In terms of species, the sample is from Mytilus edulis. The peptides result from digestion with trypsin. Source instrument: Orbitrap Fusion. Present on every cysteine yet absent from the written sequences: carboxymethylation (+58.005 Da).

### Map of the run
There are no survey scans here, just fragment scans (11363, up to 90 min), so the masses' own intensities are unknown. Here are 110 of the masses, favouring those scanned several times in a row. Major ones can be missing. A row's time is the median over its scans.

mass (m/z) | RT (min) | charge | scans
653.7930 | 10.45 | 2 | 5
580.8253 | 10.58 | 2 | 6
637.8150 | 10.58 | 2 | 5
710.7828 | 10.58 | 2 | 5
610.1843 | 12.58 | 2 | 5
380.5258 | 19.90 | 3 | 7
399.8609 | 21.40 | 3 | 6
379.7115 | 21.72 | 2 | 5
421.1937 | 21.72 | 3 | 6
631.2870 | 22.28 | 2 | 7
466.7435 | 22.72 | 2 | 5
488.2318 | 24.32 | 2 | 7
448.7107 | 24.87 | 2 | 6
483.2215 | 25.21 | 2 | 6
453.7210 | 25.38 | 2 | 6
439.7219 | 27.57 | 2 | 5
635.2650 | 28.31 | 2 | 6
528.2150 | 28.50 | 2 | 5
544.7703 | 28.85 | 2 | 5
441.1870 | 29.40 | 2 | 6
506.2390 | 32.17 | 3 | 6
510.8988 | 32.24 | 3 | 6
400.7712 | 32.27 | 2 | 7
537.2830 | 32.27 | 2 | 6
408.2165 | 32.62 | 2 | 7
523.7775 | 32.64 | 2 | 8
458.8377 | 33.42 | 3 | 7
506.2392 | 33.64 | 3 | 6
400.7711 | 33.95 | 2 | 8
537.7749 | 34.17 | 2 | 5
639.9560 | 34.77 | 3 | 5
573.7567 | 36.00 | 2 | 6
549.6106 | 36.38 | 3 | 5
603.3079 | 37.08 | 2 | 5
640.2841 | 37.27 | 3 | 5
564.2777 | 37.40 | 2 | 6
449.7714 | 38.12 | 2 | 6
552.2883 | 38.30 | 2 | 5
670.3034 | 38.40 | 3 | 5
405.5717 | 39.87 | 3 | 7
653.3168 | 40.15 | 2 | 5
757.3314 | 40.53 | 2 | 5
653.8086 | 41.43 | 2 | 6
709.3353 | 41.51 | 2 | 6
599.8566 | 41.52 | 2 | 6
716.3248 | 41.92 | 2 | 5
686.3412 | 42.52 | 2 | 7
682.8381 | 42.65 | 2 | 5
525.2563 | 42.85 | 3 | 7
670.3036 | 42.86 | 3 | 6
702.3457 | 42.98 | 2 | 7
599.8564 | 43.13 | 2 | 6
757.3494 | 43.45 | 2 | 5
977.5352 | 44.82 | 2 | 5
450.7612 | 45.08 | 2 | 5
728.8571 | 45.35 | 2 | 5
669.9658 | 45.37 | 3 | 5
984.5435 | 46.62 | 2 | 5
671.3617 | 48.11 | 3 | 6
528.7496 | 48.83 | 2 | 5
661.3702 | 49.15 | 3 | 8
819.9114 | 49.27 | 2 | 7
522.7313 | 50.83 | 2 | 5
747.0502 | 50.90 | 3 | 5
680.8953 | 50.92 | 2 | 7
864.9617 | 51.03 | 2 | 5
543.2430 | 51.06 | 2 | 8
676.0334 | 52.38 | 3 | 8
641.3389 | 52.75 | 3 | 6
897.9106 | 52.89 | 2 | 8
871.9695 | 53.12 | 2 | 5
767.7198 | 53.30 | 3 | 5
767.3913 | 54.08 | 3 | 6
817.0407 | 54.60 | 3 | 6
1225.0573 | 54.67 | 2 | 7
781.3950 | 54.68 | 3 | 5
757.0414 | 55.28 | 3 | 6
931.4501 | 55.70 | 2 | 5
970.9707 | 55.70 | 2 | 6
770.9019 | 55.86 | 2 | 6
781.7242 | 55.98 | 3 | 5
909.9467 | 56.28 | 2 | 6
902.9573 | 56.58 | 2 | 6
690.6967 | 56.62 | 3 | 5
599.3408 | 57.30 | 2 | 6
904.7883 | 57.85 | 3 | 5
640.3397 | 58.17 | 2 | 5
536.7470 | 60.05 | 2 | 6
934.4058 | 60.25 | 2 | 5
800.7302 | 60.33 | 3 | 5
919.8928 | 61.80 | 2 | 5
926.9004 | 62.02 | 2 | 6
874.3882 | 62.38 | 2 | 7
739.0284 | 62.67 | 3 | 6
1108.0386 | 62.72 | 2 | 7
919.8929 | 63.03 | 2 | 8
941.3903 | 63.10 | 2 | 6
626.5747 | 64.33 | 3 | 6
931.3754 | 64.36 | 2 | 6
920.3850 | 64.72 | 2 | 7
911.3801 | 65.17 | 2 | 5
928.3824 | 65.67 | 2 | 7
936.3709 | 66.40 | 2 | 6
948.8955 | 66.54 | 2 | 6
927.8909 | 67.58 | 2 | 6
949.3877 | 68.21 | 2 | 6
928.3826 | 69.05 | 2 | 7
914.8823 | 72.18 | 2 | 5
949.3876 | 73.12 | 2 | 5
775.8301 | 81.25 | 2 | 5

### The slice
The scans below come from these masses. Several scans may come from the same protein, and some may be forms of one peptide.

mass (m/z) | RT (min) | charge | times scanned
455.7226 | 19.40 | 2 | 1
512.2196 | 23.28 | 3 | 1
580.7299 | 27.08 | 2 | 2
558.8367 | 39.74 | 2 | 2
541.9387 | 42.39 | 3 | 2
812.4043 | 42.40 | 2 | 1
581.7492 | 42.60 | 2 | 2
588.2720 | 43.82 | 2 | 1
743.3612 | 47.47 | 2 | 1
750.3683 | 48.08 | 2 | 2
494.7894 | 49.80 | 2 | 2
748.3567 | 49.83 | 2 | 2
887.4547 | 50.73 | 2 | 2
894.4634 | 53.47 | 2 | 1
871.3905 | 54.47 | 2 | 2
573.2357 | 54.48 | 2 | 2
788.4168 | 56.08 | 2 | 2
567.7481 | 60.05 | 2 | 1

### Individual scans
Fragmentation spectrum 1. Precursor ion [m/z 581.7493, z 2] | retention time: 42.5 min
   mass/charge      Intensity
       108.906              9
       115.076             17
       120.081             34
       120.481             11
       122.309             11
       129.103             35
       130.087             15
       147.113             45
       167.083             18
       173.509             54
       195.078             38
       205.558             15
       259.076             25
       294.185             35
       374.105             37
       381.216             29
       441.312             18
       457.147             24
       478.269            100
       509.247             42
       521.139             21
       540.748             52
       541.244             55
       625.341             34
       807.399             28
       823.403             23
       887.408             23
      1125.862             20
Match: QM[+15.9949]DM[+15.9949]FPSFK [high, 99%]
Source protein: SHSP domain-containing protein (MEDL_53683, A0A8S3UD50)
Matched peaks:
147.113	y(1)
294.185	y(2)
381.216	y(3)
478.269	y(4)
625.341	y(5)
887.408	y(7)
129.103	y(1)-H2O
130.087	y(1)-NH3
823.403	y(7)-CH4SO
259.076	b(2)-NH3
374.105	b(3)-NH3
521.139	b(4)-NH3
120.081	immonium F

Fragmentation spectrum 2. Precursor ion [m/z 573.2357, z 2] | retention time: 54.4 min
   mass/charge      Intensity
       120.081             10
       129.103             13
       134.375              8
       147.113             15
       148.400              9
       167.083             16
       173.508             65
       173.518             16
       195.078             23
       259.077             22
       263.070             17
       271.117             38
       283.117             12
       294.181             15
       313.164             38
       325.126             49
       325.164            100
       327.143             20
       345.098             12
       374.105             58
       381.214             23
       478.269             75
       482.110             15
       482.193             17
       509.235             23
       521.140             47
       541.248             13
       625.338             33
Compared with scan 1, the neutral mass is about 17.03 Da lighter. Shared peaks include scan 1's y(1), y(2), y(3), y(4) and y(5).
Match: [-17.0265]-QM[+15.9949]DM[+15.9949]FPSFK [high, 99%]
Source protein: SHSP domain-containing protein (MEDL_53683, A0A8S3UD50)
Matched peaks:
147.113	y(1)
294.181	y(2)
381.214	y(3)
478.269	y(4)
625.338	y(5)
259.077	b(2)
374.105	b(3)
521.140	b(4)
129.103	y(1)-H2O
195.078	b(2)-CH4SO
120.081	immonium F

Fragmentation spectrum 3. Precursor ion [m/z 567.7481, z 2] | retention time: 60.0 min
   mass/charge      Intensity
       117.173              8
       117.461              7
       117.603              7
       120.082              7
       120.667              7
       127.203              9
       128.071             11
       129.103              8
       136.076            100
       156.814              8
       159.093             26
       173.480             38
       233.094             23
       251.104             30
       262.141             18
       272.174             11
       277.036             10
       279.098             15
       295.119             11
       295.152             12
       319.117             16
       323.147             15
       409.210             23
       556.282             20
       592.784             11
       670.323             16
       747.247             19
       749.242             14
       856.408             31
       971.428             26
Match: YDWNFFDK [high, 99%]
Source protein: SHSP domain-containing protein (MEDL_53683, A0A8S3UD50)
Matched peaks:
262.141	y(2)
409.210	y(3)
556.282	y(4)
670.323	y(5)
856.408	y(6)
971.428	y(7)
279.098	b(2)
129.103	y(1)-H2O
251.104	a(2)
120.082	immonium F
136.076	immonium Y
159.093	immonium W

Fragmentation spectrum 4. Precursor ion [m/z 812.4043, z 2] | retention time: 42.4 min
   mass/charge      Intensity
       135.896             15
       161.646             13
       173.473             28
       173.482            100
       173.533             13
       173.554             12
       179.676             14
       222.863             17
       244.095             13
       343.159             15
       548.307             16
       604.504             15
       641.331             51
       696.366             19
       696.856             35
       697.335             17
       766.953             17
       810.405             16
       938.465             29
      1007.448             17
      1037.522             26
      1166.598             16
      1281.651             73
Match: VDQPFVQDFTGDKK [fairly high, 90%]
Source protein: SHSP domain-containing protein (MEDL_53683, A0A8S3UD50)
Matched peaks:
548.307	y(5)
810.405	y(7)
938.465	y(8)
1037.522	y(9)
1281.651	y(11)
641.331	y(11)^2
343.159	b(3)
1166.598	y(10)-H2O
696.366	y(12)-H2O^2
696.856	y(12)-NH3^2
244.095	internal DQ

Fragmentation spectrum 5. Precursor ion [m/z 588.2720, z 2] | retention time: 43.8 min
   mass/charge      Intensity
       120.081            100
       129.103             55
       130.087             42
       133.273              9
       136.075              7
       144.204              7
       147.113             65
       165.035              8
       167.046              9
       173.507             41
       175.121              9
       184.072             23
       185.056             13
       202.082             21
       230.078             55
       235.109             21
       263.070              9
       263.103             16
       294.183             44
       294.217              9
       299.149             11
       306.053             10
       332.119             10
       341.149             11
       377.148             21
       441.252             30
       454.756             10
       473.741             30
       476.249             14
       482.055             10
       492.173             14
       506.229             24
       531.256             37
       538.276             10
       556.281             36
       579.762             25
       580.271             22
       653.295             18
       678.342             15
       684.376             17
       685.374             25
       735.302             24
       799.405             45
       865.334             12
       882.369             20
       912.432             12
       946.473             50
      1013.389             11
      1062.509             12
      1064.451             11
Match: NDFDKDFFK [high, 99%]
Source protein: SHSP domain-containing protein (MEDL_53683, A0A8S3UD50)
Matched peaks:
147.113	y(1)
294.183	y(2)
441.252	y(3)
556.281	y(4)
684.376	y(5)
799.405	y(6)
946.473	y(7)
473.741	y(7)^2
531.256	y(8)^2
230.078	b(2)
377.148	b(3)
492.173	b(4)
735.302	b(6)
882.369	b(7)
129.103	y(1)-H2O
130.087	y(1)-NH3
202.082	a(2)
579.762	p-NH3^2
235.109	internal DF-CO
263.103	internal DF
506.229	internal DFDK
120.081	immonium F

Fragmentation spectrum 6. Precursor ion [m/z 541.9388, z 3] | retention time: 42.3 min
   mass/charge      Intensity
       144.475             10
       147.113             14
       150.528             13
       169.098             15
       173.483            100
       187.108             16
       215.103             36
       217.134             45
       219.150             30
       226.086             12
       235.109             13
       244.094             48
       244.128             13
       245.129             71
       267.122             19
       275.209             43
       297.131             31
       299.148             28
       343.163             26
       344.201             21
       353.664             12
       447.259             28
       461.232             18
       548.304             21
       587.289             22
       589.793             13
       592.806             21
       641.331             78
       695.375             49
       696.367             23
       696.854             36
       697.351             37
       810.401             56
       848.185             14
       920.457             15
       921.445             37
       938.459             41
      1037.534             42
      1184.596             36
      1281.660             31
The same neutral mass as scan 4, in a different charge state and at about the same time. The peaks in common include that scan's b(3), y(5), y(7), y(8), y(9), y(11) and y(11)^2.
Match: VDQPFVQDFTGDKK [high, 99%]
Source protein: SHSP domain-containing protein (MEDL_53683, A0A8S3UD50)
Matched peaks:
147.113	y(1)
275.209	y(2)
447.259	y(4)
548.304	y(5)
695.375	y(6)
810.401	y(7)
938.459	y(8)
1037.534	y(9)
1184.596	y(10)
592.806	y(10)^2
1281.660	y(11)
641.331	y(11)^2
215.103	b(2)
343.163	b(3)
587.289	b(5)
920.457	y(8)-H2O
921.445	y(8)-NH3
696.854	y(12)-NH3^2
187.108	a(2)
217.134	internal PF-CO
244.094	internal DQ
244.128	internal DK
245.129	internal PF
344.201	internal PFV
697.351	y(12)-NH3^2 13C

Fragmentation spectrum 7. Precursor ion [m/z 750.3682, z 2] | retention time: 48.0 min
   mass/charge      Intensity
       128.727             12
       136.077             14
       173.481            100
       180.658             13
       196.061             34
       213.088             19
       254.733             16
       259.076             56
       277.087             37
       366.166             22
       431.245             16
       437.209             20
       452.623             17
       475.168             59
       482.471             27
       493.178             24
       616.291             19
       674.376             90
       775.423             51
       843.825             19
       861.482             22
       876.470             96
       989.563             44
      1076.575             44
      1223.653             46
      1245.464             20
Match: EM[+15.9949]FSLTTPE[+14.0157]SSLK [medium, 80%]
Source protein: SHSP domain-containing protein (MEDL_53683, A0A8S3UD50), if the peptide is right
Matched peaks:
674.376	y(6)
775.423	y(7)
876.470	y(8)
989.563	y(9)
1076.575	y(10)
1223.653	y(11)
277.087	b(2)
213.088	b(2)-CH4SO
259.076	b(2)-H2O
493.178	b(4)-H2O

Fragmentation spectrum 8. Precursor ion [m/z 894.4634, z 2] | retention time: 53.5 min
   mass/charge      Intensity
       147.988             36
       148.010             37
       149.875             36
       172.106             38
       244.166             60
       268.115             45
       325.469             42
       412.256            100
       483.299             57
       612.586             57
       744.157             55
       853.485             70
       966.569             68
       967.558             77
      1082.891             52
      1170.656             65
Match: SSLTNDGFLQVE[+14.0157]APAPK [low, 40%]
Source protein: SHSP domain-containing protein (MEDL_53683, A0A8S3UD50), if the peptide is right
Matched peaks:
244.166	y(2)
412.256	y(4)
483.299	y(5)
853.485	y(8)
966.569	y(9)
1170.656	y(11)

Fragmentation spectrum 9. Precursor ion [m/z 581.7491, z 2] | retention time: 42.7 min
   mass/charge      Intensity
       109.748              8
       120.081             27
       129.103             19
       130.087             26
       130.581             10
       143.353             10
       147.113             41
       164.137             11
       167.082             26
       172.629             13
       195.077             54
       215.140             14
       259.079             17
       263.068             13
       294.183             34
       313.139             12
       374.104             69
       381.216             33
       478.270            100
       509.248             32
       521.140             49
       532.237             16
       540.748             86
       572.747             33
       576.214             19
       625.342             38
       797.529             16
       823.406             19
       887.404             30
The same precursor as scan 1 and at about the same time. Recurring here: that scan's y(1), y(2), y(3), y(4), y(5) and y(7).
Match: QM[+15.9949]DM[+15.9949]FPSFK [high, 99%]
Source protein: SHSP domain-containing protein (MEDL_53683, A0A8S3UD50)
Matched peaks:
147.113	y(1)
294.183	y(2)
381.216	y(3)
478.270	y(4)
625.342	y(5)
887.404	y(7)
129.103	y(1)-H2O
130.087	y(1)-NH3
823.406	y(7)-CH4SO
259.079	b(2)-NH3
374.104	b(3)-NH3
521.140	b(4)-NH3
572.747	p-H2O^2
120.081	immonium F

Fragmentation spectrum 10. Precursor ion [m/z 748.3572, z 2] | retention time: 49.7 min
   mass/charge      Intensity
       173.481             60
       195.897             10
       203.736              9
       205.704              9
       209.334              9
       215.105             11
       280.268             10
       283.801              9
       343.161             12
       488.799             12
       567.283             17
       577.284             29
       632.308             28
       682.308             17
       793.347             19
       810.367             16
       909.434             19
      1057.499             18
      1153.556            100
Against scan 4, the neutral mass is about 128.09 Da lighter. The peaks in common include scan 4's b(3). Shifted by that mass, divided by the ion's charge: that scan's y(7) to 682.308 (y(6) here), y(8) to 810.367 (y(7) here), y(9) to 909.434 (y(8) here), y(11) to 1153.556 (y(10) here), y(11)^2 to 577.284 (y(10)^2 here).
Match: VDQPFVQDFTGDK [high, 99%]
Source protein: SHSP domain-containing protein (MEDL_53683, A0A8S3UD50)
Matched peaks:
567.283	y(5)
682.308	y(6)
810.367	y(7)
909.434	y(8)
1153.556	y(10)
577.284	y(10)^2
215.105	b(2)
343.161	b(3)
793.347	y(7)-NH3
632.308	y(11)-H2O^2

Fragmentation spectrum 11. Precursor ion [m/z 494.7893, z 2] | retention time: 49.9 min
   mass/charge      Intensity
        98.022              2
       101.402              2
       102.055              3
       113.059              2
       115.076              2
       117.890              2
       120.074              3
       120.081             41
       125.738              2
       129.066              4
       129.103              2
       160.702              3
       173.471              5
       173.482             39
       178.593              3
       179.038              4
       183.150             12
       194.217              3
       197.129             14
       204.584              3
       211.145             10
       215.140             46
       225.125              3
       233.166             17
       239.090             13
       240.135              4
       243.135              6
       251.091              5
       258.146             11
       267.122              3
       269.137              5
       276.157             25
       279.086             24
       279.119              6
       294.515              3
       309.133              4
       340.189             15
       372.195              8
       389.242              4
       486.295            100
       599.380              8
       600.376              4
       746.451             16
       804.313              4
Match: EIFIPIEK [high, 98%]
Source protein: SHSP domain-containing protein (MEDL_53683, A0A8S3UD50)
Matched peaks:
276.157	y(2)
389.242	y(3)
486.295	y(4)
599.380	y(5)
746.451	y(6)
243.135	b(2)
129.103	y(1)-H2O
258.146	y(2)-H2O
225.125	b(2)-H2O
372.195	b(3)-H2O
102.055	a(1)
215.140	a(2)
183.150	internal IP-CO
211.145	internal IP
340.189	internal PIE
120.081	immonium F

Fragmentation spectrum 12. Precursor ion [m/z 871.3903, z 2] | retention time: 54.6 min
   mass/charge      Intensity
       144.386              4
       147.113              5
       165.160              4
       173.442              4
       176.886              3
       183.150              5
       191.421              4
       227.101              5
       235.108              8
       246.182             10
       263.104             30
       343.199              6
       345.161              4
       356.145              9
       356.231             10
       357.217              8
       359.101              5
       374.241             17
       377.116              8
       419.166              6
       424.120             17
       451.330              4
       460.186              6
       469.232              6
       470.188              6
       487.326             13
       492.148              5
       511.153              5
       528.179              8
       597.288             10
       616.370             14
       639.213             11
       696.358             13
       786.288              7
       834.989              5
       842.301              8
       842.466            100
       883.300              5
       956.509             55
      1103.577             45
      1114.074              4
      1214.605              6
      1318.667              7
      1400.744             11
Match: FDCSQFNPEEIQVK [high, 99%]
Source protein: SHSP domain-containing protein (MEDL_53683, A0A8S3UD50)
Matched peaks:
147.113	y(1)
246.182	y(2)
374.241	y(3)
487.326	y(4)
616.370	y(5)
842.466	y(7)
956.509	y(8)
1103.577	y(9)
1318.667	y(11)
263.104	b(2)
424.120	b(3)
511.153	b(4)
639.213	b(5)
786.288	b(6)
356.231	y(3)-H2O
357.217	y(3)-NH3
1214.605	y(10)-NH3
883.300	b(7)-NH3
235.108	a(2)
356.145	internal PEE
359.101	internal CSQ-H2O
377.116	internal CSQ
469.232	internal PEEI
470.188	internal NPEE
597.288	internal PEEIQ
696.358	internal PEEIQV

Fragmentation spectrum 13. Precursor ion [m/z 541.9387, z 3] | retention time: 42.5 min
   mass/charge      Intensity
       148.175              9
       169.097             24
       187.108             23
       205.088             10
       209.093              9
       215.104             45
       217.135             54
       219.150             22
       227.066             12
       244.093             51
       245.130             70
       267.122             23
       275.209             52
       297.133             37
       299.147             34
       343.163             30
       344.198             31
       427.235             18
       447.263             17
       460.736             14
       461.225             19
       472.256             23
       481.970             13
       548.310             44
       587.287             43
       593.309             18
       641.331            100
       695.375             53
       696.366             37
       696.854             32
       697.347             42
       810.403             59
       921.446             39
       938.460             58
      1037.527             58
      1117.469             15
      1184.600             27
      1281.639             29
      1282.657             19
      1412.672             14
The same neutral mass as scan 4, in a different charge state and at about the same time. The peaks in common include that scan's b(3), y(5), y(7), y(8), y(9), y(11) and y(11)^2.
Match: VDQPFVQDFTGDKK [high, 99%]
Source protein: SHSP domain-containing protein (MEDL_53683, A0A8S3UD50)
Matched peaks:
275.209	y(2)
447.263	y(4)
548.310	y(5)
695.375	y(6)
810.403	y(7)
938.460	y(8)
1037.527	y(9)
1184.600	y(10)
1281.639	y(11)
641.331	y(11)^2
215.104	b(2)
343.163	b(3)
587.287	b(5)
921.446	y(8)-NH3
460.736	y(8)-H2O^2
461.225	y(8)-NH3^2
696.854	y(12)-NH3^2
187.108	a(2)
217.135	internal PF-CO
244.093	internal DQ
245.130	internal PF
344.198	internal PFV
472.256	internal QPFV

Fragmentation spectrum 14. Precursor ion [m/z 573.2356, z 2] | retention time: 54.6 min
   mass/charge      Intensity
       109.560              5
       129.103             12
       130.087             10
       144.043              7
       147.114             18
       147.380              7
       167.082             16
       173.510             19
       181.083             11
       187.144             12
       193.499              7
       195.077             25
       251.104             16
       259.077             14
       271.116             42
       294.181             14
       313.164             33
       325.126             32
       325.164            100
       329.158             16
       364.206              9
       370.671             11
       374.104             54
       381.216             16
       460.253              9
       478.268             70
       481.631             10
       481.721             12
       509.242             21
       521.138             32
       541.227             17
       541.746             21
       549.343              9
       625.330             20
Same precursor as scan 2 and at about the same time. Shared peaks include scan 2's b(2), b(3), b(4), y(1), y(2), y(3), y(4) and y(5).
Match: [-17.0265]-QM[+15.9949]DM[+15.9949]FPSFK [high, 99%]
Source protein: SHSP domain-containing protein (MEDL_53683, A0A8S3UD50)
Matched peaks:
147.114	y(1)
294.181	y(2)
381.216	y(3)
478.268	y(4)
625.330	y(5)
259.077	b(2)
374.104	b(3)
521.138	b(4)
129.103	y(1)-H2O
130.087	y(1)-NH3
460.253	y(4)-H2O
195.077	b(2)-CH4SO

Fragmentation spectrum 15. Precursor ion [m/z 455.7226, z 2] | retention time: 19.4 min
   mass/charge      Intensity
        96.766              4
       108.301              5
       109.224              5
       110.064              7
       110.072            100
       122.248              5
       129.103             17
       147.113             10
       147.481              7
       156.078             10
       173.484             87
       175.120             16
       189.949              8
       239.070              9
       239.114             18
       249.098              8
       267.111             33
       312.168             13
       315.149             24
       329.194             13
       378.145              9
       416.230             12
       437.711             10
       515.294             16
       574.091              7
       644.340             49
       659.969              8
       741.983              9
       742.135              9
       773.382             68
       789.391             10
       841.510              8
Match: HEEVSPGR [high, 99%]
Source protein: SHSP domain-containing protein (MEDL_53683, A0A8S3UD50)
Matched peaks:
175.120	y(1)
329.194	y(3)
416.230	y(4)
515.294	y(5)
644.340	y(6)
773.382	y(7)
267.111	b(2)
312.168	y(3)-NH3
249.098	b(2)-H2O
378.145	b(3)-H2O
239.114	a(2)
110.072	immonium H

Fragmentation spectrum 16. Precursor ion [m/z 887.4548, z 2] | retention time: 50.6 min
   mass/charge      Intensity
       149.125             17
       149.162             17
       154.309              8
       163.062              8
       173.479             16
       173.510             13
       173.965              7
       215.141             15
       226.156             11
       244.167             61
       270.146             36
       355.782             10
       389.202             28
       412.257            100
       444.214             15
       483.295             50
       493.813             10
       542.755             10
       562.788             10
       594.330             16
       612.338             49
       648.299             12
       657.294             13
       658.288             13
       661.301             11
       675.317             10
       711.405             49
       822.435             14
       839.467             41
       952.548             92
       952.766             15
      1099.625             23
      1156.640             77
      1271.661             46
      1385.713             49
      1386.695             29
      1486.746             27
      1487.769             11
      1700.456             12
Match: SSLTNDGFLQVEAPAPK [high, 99%]
Source protein: SHSP domain-containing protein (MEDL_53683, A0A8S3UD50)
Matched peaks:
244.167	y(2)
412.257	y(4)
483.295	y(5)
612.338	y(6)
711.405	y(7)
839.467	y(8)
952.548	y(9)
1099.625	y(10)
1156.640	y(11)
1271.661	y(12)
1385.713	y(13)
1486.746	y(14)
389.202	b(4)
226.156	y(2)-H2O
594.330	y(6)-H2O
822.435	y(8)-NH3
270.146	b(3)-H2O
657.294	b(7)-H2O
215.141	internal LT

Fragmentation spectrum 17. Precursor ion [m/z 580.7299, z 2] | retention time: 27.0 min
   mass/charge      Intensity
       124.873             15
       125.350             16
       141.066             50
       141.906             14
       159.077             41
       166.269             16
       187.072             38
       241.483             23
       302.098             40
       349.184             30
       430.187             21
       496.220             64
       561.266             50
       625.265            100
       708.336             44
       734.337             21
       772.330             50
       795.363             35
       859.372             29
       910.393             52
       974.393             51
Match: ADDSFEM[+15.9949]SSR [high, 99%]
Source protein: SHSP domain-containing protein (MEDL_53683, A0A8S3UD50)
Matched peaks:
349.184	y(3)
496.220	y(4)
625.265	y(5)
772.330	y(6)
859.372	y(7)
430.187	y(7)^2
974.393	y(8)
187.072	b(2)
302.098	b(3)
561.266	y(5)-CH4SO
708.336	y(6)-CH4SO
795.363	y(7)-CH4SO
910.393	y(8)-CH4SO
159.077	a(2)

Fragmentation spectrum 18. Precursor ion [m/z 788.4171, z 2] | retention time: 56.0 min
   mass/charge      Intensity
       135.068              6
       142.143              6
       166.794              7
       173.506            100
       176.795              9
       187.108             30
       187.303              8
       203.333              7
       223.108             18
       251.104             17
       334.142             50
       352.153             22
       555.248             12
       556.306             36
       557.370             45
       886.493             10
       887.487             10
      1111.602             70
Match: SYTLPQDVDPLSLK [fairly high, 90%]
Source protein: SHSP domain-containing protein (MEDL_53683, A0A8S3UD50)
Matched peaks:
557.370	y(5)
886.493	y(8)
1111.602	y(10)
556.306	y(10)^2
251.104	b(2)
352.153	b(3)
334.142	b(3)-H2O
223.108	a(2)
555.248	internal PQDVD

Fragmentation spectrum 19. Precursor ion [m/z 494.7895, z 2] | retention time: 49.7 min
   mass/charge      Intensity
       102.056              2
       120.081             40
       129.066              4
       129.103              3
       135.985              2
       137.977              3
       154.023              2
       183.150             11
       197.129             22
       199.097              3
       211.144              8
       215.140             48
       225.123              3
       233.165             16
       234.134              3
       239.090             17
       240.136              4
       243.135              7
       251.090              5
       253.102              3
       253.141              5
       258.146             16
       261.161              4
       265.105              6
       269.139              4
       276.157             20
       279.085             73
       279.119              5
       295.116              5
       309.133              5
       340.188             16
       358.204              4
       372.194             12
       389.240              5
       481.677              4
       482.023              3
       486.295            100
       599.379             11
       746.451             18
Same precursor as scan 11 and at about the same time. The peaks in common include scan 11's b(2), y(2), y(3), y(4), y(5) and y(6).
Match: EIFIPIEK [high, 98%]
Source protein: SHSP domain-containing protein (MEDL_53683, A0A8S3UD50)
Matched peaks:
276.157	y(2)
389.240	y(3)
486.295	y(4)
599.379	y(5)
746.451	y(6)
243.135	b(2)
129.103	y(1)-H2O
258.146	y(2)-H2O
225.123	b(2)-H2O
372.194	b(3)-H2O
102.056	a(1)
215.140	a(2)
183.150	internal IP-CO
211.144	internal IP
233.165	internal IF-CO
261.161	internal IF
340.188	internal PIE
120.081	immonium F

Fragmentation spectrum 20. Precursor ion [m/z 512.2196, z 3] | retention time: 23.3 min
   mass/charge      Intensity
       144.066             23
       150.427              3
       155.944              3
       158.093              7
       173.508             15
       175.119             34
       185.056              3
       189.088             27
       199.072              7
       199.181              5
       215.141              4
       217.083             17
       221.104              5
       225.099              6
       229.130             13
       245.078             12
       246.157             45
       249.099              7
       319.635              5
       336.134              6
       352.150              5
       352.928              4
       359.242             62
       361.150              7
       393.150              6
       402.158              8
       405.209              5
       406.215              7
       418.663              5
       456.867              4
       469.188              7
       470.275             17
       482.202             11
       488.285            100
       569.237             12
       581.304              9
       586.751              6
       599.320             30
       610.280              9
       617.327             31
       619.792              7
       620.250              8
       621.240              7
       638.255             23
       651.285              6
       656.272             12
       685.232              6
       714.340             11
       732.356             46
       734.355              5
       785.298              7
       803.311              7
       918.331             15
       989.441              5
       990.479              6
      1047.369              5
Match: DTQHSSM[+15.9949]DEEIAR [high, 99%]
Source protein: SHSP domain-containing protein (MEDL_53683, A0A8S3UD50)
Matched peaks:
175.119	y(1)
246.157	y(2)
359.242	y(3)
488.285	y(4)
617.327	y(5)
732.356	y(6)
217.083	b(2)
482.202	b(4)
569.237	b(5)
656.272	b(6)
803.311	b(7)
402.158	b(7)^2
918.331	b(8)
1047.369	b(9)
158.093	y(1)-NH3
229.130	y(2)-NH3
470.275	y(4)-H2O
599.320	y(5)-H2O
714.340	y(6)-H2O
586.751	y(10)-H2O^2
651.285	y(11)-NH3^2
199.072	b(2)-H2O
638.255	b(6)-H2O
319.635	b(6)-H2O^2
785.298	b(7)-H2O
393.150	b(7)-H2O^2
189.088	a(2)
225.099	internal HS
245.078	internal DE

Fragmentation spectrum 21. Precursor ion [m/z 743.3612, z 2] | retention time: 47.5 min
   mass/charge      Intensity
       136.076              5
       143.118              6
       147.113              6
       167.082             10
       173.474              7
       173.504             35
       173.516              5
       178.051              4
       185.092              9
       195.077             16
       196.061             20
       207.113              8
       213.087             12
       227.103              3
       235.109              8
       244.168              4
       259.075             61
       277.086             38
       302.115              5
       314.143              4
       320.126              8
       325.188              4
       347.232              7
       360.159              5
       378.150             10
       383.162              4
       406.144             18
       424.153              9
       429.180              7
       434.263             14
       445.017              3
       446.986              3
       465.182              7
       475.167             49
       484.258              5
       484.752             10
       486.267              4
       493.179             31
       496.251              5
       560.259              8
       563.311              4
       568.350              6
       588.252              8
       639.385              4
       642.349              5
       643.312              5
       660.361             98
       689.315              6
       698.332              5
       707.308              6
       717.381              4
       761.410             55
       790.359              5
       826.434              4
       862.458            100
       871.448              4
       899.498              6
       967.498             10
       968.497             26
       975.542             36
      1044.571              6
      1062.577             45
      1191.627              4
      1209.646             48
Match: EM[+15.9949]FSLTTPESSLK [high, 99%]
Source protein: SHSP domain-containing protein (MEDL_53683, A0A8S3UD50)
Matched peaks:
147.113	y(1)
347.232	y(3)
434.263	y(4)
563.311	y(5)
660.361	y(6)
761.410	y(7)
862.458	y(8)
975.542	y(9)
1062.577	y(10)
1209.646	y(11)
277.086	b(2)
424.153	b(3)
642.349	y(6)-H2O
1044.571	y(10)-H2O
1191.627	y(11)-H2O
213.087	b(2)-CH4SO
259.075	b(2)-H2O
360.159	b(3)-CH4SO
406.144	b(3)-H2O
493.179	b(4)-H2O
707.308	b(6)-H2O
207.113	internal FS-CO
227.103	internal PE
235.109	internal FS

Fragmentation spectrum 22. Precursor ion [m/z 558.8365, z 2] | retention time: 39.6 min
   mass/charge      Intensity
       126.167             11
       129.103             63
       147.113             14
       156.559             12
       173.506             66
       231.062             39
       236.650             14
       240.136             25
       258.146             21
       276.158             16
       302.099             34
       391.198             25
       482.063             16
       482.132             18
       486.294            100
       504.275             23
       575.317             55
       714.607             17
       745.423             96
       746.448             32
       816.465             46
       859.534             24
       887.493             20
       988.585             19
Compared with scan 19, the neutral mass is about 128.09 Da heavier. The peaks in common include that scan's y(2), y(4) and y(6).
Match: KEIFIPIEK [high, 99%]
Source protein: SHSP domain-containing protein (MEDL_53683, A0A8S3UD50)
Matched peaks:
147.113	y(1)
276.158	y(2)
486.294	y(4)
746.448	y(6)
859.534	y(7)
988.585	y(8)
258.146	b(2)
129.103	y(1)-H2O
240.136	b(2)-H2O

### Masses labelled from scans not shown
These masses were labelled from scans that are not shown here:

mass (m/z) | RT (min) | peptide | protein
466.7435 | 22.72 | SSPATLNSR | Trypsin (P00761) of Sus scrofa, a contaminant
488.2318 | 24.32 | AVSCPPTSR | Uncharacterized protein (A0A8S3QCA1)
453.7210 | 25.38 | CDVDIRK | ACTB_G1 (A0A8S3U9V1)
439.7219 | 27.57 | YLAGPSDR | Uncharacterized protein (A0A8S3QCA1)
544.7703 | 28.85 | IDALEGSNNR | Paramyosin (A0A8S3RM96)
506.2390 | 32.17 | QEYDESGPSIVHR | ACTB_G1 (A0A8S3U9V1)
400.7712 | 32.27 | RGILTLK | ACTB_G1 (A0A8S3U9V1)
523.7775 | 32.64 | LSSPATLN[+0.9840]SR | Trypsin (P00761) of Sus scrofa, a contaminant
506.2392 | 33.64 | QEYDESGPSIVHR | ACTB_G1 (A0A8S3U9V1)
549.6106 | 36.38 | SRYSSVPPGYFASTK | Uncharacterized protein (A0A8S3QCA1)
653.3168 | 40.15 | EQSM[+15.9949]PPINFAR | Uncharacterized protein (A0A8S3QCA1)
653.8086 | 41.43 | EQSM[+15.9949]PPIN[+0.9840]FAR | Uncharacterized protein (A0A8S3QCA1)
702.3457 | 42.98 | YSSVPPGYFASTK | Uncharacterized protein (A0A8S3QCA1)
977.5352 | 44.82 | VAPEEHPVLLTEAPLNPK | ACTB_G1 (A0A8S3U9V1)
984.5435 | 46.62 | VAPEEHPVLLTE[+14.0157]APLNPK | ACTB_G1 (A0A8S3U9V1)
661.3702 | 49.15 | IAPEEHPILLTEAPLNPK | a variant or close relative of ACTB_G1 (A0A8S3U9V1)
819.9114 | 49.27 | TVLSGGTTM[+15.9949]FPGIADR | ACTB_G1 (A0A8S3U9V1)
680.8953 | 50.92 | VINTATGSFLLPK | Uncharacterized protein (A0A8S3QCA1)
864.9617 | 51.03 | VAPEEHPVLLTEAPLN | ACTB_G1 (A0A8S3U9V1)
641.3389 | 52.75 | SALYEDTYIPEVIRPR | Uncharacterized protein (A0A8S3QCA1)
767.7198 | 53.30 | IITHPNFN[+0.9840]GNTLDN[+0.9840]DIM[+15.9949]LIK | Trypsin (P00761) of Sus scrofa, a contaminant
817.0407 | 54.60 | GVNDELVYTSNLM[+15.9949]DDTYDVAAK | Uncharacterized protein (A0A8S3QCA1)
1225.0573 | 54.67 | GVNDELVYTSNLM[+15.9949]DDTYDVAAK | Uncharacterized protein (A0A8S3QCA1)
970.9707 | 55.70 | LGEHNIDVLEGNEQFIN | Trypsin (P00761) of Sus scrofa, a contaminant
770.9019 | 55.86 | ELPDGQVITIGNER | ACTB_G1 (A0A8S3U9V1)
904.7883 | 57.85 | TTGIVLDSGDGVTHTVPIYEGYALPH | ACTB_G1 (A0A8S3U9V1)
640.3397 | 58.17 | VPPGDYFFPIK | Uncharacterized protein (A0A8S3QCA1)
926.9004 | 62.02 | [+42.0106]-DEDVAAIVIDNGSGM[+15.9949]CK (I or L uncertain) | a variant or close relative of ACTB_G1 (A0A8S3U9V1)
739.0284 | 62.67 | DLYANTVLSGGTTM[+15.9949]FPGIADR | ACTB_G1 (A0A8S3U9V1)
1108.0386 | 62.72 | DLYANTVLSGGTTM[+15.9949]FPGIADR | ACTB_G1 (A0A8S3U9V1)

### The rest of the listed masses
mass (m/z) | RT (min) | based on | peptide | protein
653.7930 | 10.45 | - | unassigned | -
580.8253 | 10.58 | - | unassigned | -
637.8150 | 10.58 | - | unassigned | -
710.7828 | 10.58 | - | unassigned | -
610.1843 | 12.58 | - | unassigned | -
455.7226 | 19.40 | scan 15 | HEEVSPGR | SHSP domain-containing protein (A0A8S3UD50)
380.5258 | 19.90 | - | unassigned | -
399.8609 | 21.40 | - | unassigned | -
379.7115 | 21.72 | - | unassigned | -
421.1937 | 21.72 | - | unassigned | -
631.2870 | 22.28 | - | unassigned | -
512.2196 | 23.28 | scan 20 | DTQHSSM[+15.9949]DEEIAR | SHSP domain-containing protein (A0A8S3UD50)
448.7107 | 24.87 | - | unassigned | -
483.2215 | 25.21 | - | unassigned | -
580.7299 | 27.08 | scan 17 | ADDSFEM[+15.9949]SSR | SHSP domain-containing protein (A0A8S3UD50)
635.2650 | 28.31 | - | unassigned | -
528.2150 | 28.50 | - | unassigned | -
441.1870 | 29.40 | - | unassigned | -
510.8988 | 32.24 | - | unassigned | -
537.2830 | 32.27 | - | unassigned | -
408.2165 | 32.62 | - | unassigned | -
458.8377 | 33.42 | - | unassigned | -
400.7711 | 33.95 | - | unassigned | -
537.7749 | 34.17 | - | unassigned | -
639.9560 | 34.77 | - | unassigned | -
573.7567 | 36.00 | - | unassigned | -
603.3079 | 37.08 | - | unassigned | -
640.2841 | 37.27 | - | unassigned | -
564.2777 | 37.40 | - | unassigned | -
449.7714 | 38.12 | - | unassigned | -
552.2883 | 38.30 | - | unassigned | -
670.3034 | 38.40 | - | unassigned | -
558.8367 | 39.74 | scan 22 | KEIFIPIEK | SHSP domain-containing protein (A0A8S3UD50)
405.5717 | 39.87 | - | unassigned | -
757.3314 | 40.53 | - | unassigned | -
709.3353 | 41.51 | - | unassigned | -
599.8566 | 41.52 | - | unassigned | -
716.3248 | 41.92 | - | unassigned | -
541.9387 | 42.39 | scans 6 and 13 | VDQPFVQDFTGDKK | SHSP domain-containing protein (A0A8S3UD50)
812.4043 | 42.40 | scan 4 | VDQPFVQDFTGDKK | SHSP domain-containing protein (A0A8S3UD50)
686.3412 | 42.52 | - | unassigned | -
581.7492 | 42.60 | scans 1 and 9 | QM[+15.9949]DM[+15.9949]FPSFK | SHSP domain-containing protein (A0A8S3UD50)
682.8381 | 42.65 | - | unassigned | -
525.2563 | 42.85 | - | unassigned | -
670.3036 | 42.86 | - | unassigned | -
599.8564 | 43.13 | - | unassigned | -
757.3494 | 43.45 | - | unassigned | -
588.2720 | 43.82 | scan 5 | NDFDKDFFK | SHSP domain-containing protein (A0A8S3UD50)
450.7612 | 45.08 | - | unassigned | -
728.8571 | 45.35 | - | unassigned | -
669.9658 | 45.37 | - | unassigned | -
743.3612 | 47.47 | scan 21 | EM[+15.9949]FSLTTPESSLK | SHSP domain-containing protein (A0A8S3UD50)
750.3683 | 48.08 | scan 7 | EM[+15.9949]FSLTTPE[+14.0157]SSLK (uncertain) | SHSP domain-containing protein (A0A8S3UD50), if the peptide is right
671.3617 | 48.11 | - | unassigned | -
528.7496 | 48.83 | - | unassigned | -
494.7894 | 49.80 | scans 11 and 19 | EIFIPIEK | SHSP domain-containing protein (A0A8S3UD50)
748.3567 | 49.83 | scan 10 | VDQPFVQDFTGDK | SHSP domain-containing protein (A0A8S3UD50)
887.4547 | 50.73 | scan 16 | SSLTNDGFLQVEAPAPK | SHSP domain-containing protein (A0A8S3UD50)
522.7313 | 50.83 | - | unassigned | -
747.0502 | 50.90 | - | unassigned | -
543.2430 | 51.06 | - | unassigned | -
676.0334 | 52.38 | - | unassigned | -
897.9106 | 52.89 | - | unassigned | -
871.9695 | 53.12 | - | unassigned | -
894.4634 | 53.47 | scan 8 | SSLTNDGFLQVE[+14.0157]APAPK (only a guess) | SHSP domain-containing protein (A0A8S3UD50), if the peptide is right
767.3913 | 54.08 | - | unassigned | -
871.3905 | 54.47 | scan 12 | FDCSQFNPEEIQVK | SHSP domain-containing protein (A0A8S3UD50)
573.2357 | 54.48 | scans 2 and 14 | [-17.0265]-QM[+15.9949]DM[+15.9949]FPSFK | SHSP domain-containing protein (A0A8S3UD50)
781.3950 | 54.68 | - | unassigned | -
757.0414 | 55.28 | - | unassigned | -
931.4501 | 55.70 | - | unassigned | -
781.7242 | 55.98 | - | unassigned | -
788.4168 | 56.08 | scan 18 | SYTLPQDVDPLSLK | SHSP domain-containing protein (A0A8S3UD50)
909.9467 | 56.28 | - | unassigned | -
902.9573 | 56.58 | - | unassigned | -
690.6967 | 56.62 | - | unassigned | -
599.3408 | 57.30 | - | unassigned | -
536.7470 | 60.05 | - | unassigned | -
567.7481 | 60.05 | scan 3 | YDWNFFDK | SHSP domain-containing protein (A0A8S3UD50)
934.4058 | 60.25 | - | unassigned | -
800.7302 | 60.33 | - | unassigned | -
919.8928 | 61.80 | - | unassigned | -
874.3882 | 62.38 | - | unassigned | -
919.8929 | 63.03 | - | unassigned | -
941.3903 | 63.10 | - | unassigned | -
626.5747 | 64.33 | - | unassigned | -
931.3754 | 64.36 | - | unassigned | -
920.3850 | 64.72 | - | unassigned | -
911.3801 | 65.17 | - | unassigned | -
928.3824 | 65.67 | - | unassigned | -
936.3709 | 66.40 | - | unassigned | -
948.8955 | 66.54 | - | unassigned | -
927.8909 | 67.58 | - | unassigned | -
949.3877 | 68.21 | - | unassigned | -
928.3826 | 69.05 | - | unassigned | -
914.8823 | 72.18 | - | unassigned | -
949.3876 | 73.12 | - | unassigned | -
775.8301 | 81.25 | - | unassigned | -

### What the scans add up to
- Scans 1, 2, 3, 4, 5, 6, 9, 10, 11, 12, 13, 14, 15, 16, 17, 18, 19, 20, 21 and 22: 14 peptides of SHSP domain-containing protein (MEDL_53683, A0A8S3UD50). These scans cover residues 4-13, 20-58, 62-88, 93-106, 118-125, 134-164 and 170-178 of its 181 residues. Scans 7 and 8 may belong here too.